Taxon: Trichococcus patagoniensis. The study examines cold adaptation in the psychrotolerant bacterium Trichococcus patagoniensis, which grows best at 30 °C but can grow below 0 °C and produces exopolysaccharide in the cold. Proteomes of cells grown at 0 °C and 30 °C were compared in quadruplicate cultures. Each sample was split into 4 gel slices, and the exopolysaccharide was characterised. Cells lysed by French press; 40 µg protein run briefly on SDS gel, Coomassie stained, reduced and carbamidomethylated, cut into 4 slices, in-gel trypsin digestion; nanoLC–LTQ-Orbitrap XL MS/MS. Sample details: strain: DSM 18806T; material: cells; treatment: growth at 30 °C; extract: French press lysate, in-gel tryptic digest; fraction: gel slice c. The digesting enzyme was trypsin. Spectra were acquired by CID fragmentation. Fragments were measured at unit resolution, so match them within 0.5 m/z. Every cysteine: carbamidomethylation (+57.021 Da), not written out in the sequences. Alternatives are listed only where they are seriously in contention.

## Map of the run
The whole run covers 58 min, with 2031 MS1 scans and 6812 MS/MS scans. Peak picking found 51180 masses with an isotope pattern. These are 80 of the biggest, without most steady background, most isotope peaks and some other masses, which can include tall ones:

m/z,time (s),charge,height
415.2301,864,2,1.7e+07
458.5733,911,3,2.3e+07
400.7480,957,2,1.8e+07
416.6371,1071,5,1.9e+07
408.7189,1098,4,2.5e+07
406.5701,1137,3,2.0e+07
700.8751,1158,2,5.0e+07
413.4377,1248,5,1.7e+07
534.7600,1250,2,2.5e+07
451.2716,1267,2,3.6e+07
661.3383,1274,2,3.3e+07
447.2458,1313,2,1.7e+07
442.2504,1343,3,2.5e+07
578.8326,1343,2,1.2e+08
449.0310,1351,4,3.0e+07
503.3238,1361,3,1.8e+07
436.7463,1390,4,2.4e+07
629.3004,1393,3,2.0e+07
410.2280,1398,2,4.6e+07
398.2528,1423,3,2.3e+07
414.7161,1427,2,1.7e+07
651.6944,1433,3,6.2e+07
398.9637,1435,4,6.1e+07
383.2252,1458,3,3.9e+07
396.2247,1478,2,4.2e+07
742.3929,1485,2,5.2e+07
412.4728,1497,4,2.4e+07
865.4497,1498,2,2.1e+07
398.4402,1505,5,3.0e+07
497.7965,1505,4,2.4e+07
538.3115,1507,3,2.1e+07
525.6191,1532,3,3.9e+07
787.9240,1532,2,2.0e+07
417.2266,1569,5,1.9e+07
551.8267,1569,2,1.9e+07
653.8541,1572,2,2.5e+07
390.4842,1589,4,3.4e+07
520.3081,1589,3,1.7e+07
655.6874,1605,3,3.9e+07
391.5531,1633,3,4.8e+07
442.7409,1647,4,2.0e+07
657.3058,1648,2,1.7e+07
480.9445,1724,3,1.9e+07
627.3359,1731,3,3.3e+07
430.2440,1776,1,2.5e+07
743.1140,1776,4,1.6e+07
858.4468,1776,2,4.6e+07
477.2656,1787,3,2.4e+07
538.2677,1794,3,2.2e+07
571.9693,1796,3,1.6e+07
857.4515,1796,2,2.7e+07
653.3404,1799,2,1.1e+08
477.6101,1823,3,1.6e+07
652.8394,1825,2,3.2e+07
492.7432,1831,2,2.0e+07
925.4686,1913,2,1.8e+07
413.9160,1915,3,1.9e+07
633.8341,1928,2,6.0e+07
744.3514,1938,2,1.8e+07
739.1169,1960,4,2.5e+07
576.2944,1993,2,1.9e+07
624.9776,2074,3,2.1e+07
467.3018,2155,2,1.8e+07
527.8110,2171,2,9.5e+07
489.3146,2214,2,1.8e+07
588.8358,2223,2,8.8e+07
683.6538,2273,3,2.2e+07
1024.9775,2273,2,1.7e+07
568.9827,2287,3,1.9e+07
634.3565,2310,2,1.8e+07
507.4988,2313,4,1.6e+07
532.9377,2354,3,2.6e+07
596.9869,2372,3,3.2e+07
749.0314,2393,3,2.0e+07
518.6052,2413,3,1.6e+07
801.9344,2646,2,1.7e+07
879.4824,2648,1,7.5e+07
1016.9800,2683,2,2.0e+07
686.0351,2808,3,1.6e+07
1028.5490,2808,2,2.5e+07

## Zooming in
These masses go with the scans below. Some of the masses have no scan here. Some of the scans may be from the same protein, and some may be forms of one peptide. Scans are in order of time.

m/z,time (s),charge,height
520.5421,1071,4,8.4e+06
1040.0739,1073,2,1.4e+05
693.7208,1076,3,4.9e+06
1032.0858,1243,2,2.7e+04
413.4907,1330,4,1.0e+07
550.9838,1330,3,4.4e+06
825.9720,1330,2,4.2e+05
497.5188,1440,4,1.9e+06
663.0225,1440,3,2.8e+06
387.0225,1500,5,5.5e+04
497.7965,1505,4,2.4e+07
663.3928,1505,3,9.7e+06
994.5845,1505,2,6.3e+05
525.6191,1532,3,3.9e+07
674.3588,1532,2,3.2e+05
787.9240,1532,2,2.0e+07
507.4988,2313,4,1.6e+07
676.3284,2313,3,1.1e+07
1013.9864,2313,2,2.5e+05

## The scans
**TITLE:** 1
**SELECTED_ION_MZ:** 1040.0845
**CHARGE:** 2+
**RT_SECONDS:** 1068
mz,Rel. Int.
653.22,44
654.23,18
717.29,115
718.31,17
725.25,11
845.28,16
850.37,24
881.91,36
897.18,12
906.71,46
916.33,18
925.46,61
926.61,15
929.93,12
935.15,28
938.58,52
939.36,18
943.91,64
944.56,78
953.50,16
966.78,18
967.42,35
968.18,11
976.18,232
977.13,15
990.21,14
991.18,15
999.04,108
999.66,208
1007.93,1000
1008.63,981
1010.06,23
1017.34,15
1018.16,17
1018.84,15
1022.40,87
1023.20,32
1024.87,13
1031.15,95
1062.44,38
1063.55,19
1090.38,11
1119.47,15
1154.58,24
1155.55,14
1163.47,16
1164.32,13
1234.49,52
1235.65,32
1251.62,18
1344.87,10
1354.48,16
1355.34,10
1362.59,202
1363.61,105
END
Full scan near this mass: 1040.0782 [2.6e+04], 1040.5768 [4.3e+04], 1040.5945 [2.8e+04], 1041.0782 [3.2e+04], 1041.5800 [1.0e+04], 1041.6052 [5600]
Labelled peaks:
y7: 717.29
y11: 1154.58
b9: 925.46
b10 +H: 1062.44
b12 +TA: 1234.49
b13 +K: 1362.59
b17^2+: 881.91
b18^2+ +I: 938.58
prec-18^2+: 1031.15
y7 iso1: 718.31
b9 iso1: 926.61
b10 iso1: 1063.55
y11 iso1: 1155.55
b12 iso1: 1235.65
b13 iso1: 1363.61
Ranking:
1. AANRVNVSIHTAKPGM(ox)VIGK, 0.90
From: Small ribosomal subunit protein uS3 (rpsC, A0A2T5IP89)

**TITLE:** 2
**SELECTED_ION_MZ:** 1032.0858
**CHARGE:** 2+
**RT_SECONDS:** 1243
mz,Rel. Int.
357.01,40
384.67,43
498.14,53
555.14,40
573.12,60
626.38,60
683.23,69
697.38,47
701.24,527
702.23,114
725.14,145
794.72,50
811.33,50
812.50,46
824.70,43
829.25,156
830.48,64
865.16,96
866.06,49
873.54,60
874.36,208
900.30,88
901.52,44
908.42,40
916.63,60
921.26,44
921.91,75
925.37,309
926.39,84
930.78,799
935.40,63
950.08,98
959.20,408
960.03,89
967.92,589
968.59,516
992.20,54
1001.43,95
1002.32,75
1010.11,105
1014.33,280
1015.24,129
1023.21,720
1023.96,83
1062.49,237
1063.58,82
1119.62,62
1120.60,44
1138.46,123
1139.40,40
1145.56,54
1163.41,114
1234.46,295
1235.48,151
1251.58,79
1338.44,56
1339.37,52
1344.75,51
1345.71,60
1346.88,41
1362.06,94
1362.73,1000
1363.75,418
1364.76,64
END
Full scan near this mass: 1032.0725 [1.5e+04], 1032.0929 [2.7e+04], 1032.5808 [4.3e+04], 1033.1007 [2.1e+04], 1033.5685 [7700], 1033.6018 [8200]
Against scan 1, this peptide measures about 16.00 Da lighter. Shared peaks include scan 1's b9, b10, b12 and b13. Shifted by that mass, divided by the ion's charge: that scan's b18^2+ to 930.78, y7 to 701.24, y11 to 1138.46.
Labelled peaks:
y7: 701.24
y8 +K: 829.25
y9 +A: 900.30
y10 +T: 1001.43
y11 +H: 1138.46
y12 +I: 1251.58
b7: 725.14
b9 +SI: 925.37
b10 +H: 1062.49
b11 +T: 1163.41
b12 +A: 1234.46
b13 +K: 1362.73
b18^2+: 930.78
b19^2+ +G: 959.20
y7-18: 683.23
y8-18: 811.33
b9-17: 908.42
b11-18: 1145.56
b13-18: 1344.75
b13-17: 1345.71
a7: 697.38
prec-18^2+: 1023.21
prec-17^2+: 1023.96
y7 iso1: 702.23
b9 iso1: 926.39
y10 iso1: 1002.32
b10 iso1: 1063.58
y11 iso1: 1139.40
b12 iso1: 1235.48
b13-17 iso1: 1346.88
b13 iso1: 1363.75
Ranking:
1. AANRVNVSIHTAKPGMVIGK, 0.99
From: Small ribosomal subunit protein uS3 (rpsC, A0A2T5IP89)

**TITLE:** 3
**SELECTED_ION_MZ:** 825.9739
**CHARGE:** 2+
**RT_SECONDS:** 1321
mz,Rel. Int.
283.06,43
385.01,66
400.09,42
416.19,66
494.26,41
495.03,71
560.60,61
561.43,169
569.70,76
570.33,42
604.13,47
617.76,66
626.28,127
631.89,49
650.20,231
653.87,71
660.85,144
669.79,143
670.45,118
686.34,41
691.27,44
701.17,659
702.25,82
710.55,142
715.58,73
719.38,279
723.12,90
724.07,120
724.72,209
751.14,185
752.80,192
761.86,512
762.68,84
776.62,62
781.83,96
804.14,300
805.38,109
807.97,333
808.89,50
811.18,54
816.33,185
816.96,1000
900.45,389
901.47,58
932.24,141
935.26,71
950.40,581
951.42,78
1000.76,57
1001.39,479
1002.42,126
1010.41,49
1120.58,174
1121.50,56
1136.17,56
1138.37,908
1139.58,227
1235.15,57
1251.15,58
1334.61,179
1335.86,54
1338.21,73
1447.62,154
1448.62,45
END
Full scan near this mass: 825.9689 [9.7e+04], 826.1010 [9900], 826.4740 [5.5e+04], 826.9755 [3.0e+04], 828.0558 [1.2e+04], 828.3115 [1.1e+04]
Compared with scan 2, the neutral mass is about 412.22 Da lighter. Shared peaks include that scan's y7, y9, y10 and y11. Shifted by that mass, divided by the ion's charge: scan 2's b10 to 650.20 (b6 here), b11 to 751.14 (b7 here), b13 to 950.40 (b9 here), b19^2+ to 752.80 (b15^2+ here).
Labelled peaks:
y4: 416.19
y6 +GM: 604.13
y7 +P: 701.17
y9 +AK: 900.45
y10 +T: 1001.39
y11 +H: 1138.37
y11^2+: 569.70
y12^2+ +I: 626.28
y13^2+ +S: 669.79
y14^2+ +V: 719.38
b4: 400.09
b6 +IH: 650.20
b7 +T: 751.14
b9 +AK: 950.40
b13: 1334.61
b14 +I: 1447.62
b15^2+ +G: 752.80
y11-18: 1120.58
y13-18^2+: 660.85
b5-18: 495.03
b8-18: 804.14
b9-18: 932.24
a7: 723.12
prec-18^2+: 816.96
y7 iso1: 702.25
y9 iso1: 901.47
b9 iso1: 951.42
y10 iso1: 1002.42
b14 iso1: 1448.62
Ranking:
1. VNVSIHTAKPGMVIGK, 0.99
From: Small ribosomal subunit protein uS3 (rpsC, A0A2T5IP89)

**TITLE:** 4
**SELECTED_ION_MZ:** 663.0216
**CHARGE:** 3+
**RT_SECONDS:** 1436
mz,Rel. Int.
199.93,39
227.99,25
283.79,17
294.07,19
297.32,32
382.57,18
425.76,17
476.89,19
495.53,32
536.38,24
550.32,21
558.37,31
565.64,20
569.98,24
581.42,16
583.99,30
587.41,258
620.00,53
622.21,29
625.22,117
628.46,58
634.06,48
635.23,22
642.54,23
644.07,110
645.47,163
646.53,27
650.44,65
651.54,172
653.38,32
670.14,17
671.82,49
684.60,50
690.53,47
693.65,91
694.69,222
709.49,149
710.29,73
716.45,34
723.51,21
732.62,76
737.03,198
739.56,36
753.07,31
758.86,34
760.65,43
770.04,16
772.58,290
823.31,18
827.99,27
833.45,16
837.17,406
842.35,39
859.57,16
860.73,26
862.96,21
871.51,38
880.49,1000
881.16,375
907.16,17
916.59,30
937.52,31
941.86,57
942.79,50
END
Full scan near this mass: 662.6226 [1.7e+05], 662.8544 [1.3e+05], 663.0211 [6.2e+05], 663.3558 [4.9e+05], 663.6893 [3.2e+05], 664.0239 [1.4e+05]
Labelled peaks:
y5: 587.41
y6 +E: 716.45
y9^2+ +IEI: 536.38
y11^2+ +SK: 644.07
y12^2+ +V: 693.65
y13^2+ +S: 737.03
y14^2+ +A: 772.58
y15^2+ +E: 837.17
y16^2+ +S: 880.49
y17^3+ +L: 625.22
b2 +NL: 227.99
b9: 916.59
Ranking:
1. NLSEASVSKIEIERAANR, 0.99
From: Small ribosomal subunit protein uS3 (rpsC, A0A2T5IP89)

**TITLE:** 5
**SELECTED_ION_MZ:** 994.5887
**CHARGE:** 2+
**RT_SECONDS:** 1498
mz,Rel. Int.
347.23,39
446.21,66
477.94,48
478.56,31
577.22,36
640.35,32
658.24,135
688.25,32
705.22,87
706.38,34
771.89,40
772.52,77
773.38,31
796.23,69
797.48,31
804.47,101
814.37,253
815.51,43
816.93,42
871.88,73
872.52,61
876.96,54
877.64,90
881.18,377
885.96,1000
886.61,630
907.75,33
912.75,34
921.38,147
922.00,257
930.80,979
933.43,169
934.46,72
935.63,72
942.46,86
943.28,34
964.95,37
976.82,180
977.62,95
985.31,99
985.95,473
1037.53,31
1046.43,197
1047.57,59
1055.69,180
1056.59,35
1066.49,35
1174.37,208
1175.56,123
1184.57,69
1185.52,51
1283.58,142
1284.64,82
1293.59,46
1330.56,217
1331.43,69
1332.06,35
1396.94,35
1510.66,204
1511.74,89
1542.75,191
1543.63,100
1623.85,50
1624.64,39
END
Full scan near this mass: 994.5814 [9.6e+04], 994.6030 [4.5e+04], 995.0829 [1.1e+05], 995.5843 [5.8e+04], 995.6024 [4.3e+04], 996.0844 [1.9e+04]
Labelled peaks:
y4: 446.21
y6 +PD: 658.24
y7 +R: 814.37
y8 +K: 942.46
y9 +I: 1055.69
y10 +E: 1184.57
y11 +V: 1283.58
y13 +NI: 1510.66
y14 +I: 1623.85
y15^2+ +H: 881.18
y16^2+ +V: 930.80
b6: 705.22
b7 +V: 804.47
b8 +E: 933.43
b9 +I: 1046.43
b10 +K: 1174.37
b11 +R: 1330.56
b13 +PD: 1542.75
b15^2+ +LD: 885.96
y7-18: 796.23
y9-18: 1037.53
b3-18: 347.23
b6-17: 688.25
b16^2+ or y16-18^2+: 921.38
prec-18^2+: 985.31
b6 iso1: 706.38
y7 iso1: 815.51
b8 iso1: 934.46
y8 iso1: 943.28
b9 iso1: 1047.57
y9 iso1: 1056.59
b10 iso1: 1175.56
y10 iso1: 1185.52
y11 iso1: 1284.64
b11 iso1: 1331.43
y13 iso1: 1511.74
b13 iso1: 1543.63
Ranking:
1. KVHINIVEIKRPDLDAK, 0.99
From: Small ribosomal subunit protein uS3 (rpsC, A0A2T5IP89)

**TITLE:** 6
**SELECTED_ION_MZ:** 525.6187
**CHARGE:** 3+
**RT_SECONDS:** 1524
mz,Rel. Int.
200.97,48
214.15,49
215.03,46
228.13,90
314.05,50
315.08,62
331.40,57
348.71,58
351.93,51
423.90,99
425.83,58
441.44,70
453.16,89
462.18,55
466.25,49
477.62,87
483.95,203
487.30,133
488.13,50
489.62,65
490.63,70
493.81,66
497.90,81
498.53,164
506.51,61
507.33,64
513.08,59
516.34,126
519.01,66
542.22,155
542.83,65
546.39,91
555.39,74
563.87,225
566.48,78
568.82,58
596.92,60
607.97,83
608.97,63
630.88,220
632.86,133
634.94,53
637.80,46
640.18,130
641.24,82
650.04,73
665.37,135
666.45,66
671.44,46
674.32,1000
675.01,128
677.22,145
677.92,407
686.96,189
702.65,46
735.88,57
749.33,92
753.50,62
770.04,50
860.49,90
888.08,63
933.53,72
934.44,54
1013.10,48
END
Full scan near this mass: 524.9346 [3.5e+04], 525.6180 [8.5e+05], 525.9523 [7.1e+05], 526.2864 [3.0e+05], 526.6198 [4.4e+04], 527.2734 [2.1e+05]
Against scan 4, the neutral mass is about 412.21 Da lighter. Shared peaks include scan 4's b2. Shifted by that mass, divided by the ion's charge: scan 4's y14^2+ to 566.48 (y10^2+ here), y15^2+ to 630.88 (y11^2+ here), y16^2+ to 674.32 (y12^2+ here).
Labelled peaks:
y4: 546.39
y10^2+: 566.48
y11^2+ +E: 630.88
y12^2+ +S: 674.32
b2 +NL: 228.13
b3 +S: 315.08
y12-18^2+: 665.37
y8^2+ or a5: 487.30
Ranking:
1. NLSEASVSKIEIER, 0.90
From: Small ribosomal subunit protein uS3 (rpsC, A0A2T5IP89)

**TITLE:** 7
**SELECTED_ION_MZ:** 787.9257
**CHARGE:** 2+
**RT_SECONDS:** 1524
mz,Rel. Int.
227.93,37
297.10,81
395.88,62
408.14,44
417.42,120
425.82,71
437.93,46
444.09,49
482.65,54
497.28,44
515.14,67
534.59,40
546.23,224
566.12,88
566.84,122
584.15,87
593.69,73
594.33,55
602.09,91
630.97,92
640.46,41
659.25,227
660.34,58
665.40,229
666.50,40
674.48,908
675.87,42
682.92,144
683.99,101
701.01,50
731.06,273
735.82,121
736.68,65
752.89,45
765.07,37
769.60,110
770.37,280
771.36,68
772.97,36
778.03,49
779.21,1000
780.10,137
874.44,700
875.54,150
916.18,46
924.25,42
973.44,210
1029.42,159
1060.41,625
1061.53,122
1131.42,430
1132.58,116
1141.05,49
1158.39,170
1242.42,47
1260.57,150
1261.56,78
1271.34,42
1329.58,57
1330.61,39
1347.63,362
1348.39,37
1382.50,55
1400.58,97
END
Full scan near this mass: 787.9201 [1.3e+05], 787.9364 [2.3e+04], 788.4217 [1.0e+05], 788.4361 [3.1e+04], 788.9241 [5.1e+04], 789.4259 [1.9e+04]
The same neutral mass as scan 6, at another charge and at about the same time. Recurring here: scan 6's b2, y4, y10^2+, y11^2+ and y12^2+.
Labelled peaks:
y4: 546.23
y5 +I: 659.25
y7 +SK: 874.44
y8 +V: 973.44
y9 +S: 1060.41
y10 +A: 1131.42
y10^2+: 566.12
y11 +E: 1260.57
y11^2+: 630.97
y12 +S: 1347.63
y12^2+: 674.48
y13^2+ +L: 731.06
b2 +NL: 227.93
b4 +SE: 444.09
b5 +A: 515.14
b6 +S: 602.09
b10: 1029.42
b11 +E: 1158.39
b13 +IE: 1400.58
y6-17: 770.37
y12-18: 1329.58
y12-18^2+: 665.40
b3-18: 297.10
b6-18: 584.15
prec-18^2+: 779.21
y5 iso1: 660.34
y7 iso1: 875.54
y9 iso1: 1061.53
y10 iso1: 1132.58
y11 iso1: 1261.56
Ranking:
1. NLSEASVSKIEIER, 0.99
From: Small ribosomal subunit protein uS3 (rpsC, A0A2T5IP89)

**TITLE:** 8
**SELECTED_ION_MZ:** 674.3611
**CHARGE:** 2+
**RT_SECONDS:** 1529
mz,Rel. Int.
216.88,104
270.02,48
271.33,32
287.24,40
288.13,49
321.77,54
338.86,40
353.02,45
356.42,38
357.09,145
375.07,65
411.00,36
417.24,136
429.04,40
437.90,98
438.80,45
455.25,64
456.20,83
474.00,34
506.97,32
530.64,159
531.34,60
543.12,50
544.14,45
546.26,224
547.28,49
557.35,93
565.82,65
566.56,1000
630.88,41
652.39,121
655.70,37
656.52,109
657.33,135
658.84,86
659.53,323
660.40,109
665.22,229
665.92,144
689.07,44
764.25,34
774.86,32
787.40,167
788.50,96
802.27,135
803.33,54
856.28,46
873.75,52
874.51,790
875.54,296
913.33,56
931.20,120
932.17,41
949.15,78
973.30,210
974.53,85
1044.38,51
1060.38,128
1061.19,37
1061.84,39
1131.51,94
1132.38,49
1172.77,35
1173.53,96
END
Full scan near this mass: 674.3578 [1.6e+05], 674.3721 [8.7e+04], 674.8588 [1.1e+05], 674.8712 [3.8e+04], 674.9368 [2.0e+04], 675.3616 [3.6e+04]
Compared with scan 6, the neutral mass is about 227.13 Da lighter. The two peak together, so the shorter may have broken off the longer in the ion source. Shared peaks include scan 6's y4, y10^2+ and y11^2+.
Labelled peaks:
y3 +IER: 417.24
y4 +E: 546.26
y5 +I: 659.53
y6 +K: 787.40
y7 +S: 874.51
y7^2+: 437.90
y8 +V: 973.30
y9 +S: 1060.38
y9^2+: 530.64
y10 +A: 1131.51
y10^2+: 566.56
y11^2+ +E: 630.88
b2 +SE: 216.88
b3 +A: 288.13
b4 +S: 375.07
b5 +V: 474.00
b7 +SK: 689.07
b8 +I: 802.27
b9 +E: 931.20
b10 +I: 1044.38
b11 +E: 1173.53
y7-18: 856.28
y10-18^2+: 557.35
b3-18: 270.02
b4-18: 357.09
b5-18: 456.20
b6-18: 543.12
b9-18: 913.33
prec-18^2+: 665.22
y4 iso1: 547.28
y5 iso1: 660.40
y6 iso1: 788.50
b8 iso1: 803.33
y7 iso1: 875.54
b9 iso1: 932.17
y9 iso1: 1061.19
y10 iso1: 1132.38
Ranking:
1. SEASVSKIEIER, 0.99
From: Small ribosomal subunit protein uS3 (rpsC, A0A2T5IP89)

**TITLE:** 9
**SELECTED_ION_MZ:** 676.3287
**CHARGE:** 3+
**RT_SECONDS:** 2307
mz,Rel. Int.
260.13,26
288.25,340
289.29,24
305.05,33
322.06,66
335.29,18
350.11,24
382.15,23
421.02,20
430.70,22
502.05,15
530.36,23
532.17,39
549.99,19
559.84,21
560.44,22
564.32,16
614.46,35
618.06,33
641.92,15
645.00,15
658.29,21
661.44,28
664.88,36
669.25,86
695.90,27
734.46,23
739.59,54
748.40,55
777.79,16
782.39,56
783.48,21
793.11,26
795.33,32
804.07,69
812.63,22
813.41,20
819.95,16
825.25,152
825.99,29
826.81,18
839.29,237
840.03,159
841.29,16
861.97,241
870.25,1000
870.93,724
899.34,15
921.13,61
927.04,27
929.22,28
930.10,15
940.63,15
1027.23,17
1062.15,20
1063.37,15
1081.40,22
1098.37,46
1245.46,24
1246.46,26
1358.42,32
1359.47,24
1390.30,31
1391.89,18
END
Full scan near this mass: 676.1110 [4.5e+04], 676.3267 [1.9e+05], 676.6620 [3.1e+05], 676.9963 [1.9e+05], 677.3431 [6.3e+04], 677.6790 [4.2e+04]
Labelled peaks:
y2 +LR: 288.25
y5 +HED: 669.25
y6 +L: 782.39
y7 +F: 929.22
y14^2+: 839.29
y15^2+ +Y: 921.13
b2 +WY: 350.11
b3 +A: 421.02
b6 +EKD: 793.11
b9 +YAA: 1098.37
b10 +F: 1245.46
b11 +L: 1358.42
b12^2+ +H: 748.40
b14^2+ +ED: 870.25
b15^2+ +L: 927.04
b9-17: 1081.40
a2: 322.06
y6 iso1: 783.48
y7 iso1: 930.10
b11 iso1: 1359.47
Ranking:
1. WYAEKDYAAFLHEDLR, 0.99
From: Small ribosomal subunit protein uS3 (rpsC, A0A2T5IP89)

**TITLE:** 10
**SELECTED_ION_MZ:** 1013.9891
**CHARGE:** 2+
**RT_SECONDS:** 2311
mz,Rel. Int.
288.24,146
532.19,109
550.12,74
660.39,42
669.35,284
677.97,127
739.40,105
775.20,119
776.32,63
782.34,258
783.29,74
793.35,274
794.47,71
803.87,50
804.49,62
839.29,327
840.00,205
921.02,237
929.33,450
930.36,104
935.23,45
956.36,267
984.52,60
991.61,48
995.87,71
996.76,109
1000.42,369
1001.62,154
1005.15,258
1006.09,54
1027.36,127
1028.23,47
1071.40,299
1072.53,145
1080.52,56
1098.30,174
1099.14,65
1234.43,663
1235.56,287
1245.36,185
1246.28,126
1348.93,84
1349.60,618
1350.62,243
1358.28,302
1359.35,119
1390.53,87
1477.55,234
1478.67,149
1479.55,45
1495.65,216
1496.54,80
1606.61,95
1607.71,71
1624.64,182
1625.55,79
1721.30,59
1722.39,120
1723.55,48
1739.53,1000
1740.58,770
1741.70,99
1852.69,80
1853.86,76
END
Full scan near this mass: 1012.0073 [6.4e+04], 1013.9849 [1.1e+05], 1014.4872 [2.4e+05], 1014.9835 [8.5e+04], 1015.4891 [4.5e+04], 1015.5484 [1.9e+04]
The same neutral mass as scan 9, in a different charge state and at about the same time. The peaks in common include that scan's b10, b11, y2, y5, y6, y7, y14^2+ and y15^2+.
Labelled peaks:
y2 +LR: 288.24
y4 +ED: 532.19
y5 +H: 669.35
y6 +L: 782.34
y7 +F: 929.33
y8 +A: 1000.42
y9 +A: 1071.40
y10 +Y: 1234.43
y11 +D: 1349.60
y14^2+ +AEK: 839.29
y15^2+ +Y: 921.02
b4: 550.12
b5 +K: 677.97
b6 +D: 793.35
b7 +Y: 956.36
b8 +A: 1027.36
b9 +A: 1098.30
b10 +F: 1245.36
b11 +L: 1358.28
b12 +H: 1495.65
b13 +E: 1624.64
b14 +D: 1739.53
b15 +L: 1852.69
b5-18: 660.39
b6-18: 775.20
b9-18: 1080.52
y12^2+ or b12-18^2+: 739.40
y12 or b12-18: 1477.55
y13 or b13-18: 1606.61
prec-18^2+: 1005.15
y6 iso1: 783.29
b6 iso1: 794.47
y7 iso1: 930.36
y8 iso1: 1001.62
b8 iso1: 1028.23
y9 iso1: 1072.53
b9 iso1: 1099.14
y10 iso1: 1235.56
b10 iso1: 1246.28
y11 iso1: 1350.62
b11 iso1: 1359.35
b12 iso1: 1496.54
b13 iso1: 1625.55
b14 iso1: 1740.58
b15 iso1: 1853.86
Ranking:
1. WYAEKDYAAFLHEDLR, 0.99
From: Small ribosomal subunit protein uS3 (rpsC, A0A2T5IP89)

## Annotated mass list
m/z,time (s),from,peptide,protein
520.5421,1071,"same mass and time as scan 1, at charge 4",AANRVNVSIHTAKPGM(ox)VIGK,rpsC
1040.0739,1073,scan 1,AANRVNVSIHTAKPGM(ox)VIGK,rpsC
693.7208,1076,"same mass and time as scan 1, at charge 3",AANRVNVSIHTAKPGM(ox)VIGK,rpsC
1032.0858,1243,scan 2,AANRVNVSIHTAKPGMVIGK,rpsC
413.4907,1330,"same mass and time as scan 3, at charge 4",VNVSIHTAKPGMVIGK,rpsC
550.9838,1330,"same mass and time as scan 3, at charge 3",VNVSIHTAKPGMVIGK,rpsC
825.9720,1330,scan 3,VNVSIHTAKPGMVIGK,rpsC
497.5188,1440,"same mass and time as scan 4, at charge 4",NLSEASVSKIEIERAANR,rpsC
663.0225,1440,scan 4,NLSEASVSKIEIERAANR,rpsC
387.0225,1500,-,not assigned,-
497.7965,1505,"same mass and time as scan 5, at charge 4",KVHINIVEIKRPDLDAK,rpsC
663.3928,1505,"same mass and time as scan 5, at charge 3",KVHINIVEIKRPDLDAK,rpsC
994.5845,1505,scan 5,KVHINIVEIKRPDLDAK,rpsC
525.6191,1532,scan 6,NLSEASVSKIEIER,rpsC
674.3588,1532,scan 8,SEASVSKIEIER,rpsC
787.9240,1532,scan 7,NLSEASVSKIEIER,rpsC
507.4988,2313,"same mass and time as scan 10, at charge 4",WYAEKDYAAFLHEDLR,rpsC
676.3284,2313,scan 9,WYAEKDYAAFLHEDLR,rpsC
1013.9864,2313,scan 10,WYAEKDYAAFLHEDLR,rpsC

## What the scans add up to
- Scans 1, 2, 3, 4, 5, 6, 7, 8, 9 and 10: 7 peptides of Small ribosomal subunit protein uS3 (rpsC, A0A2T5IP89). These scans cover residues 22-37, 45-78 and 97-113 of its 218 residues.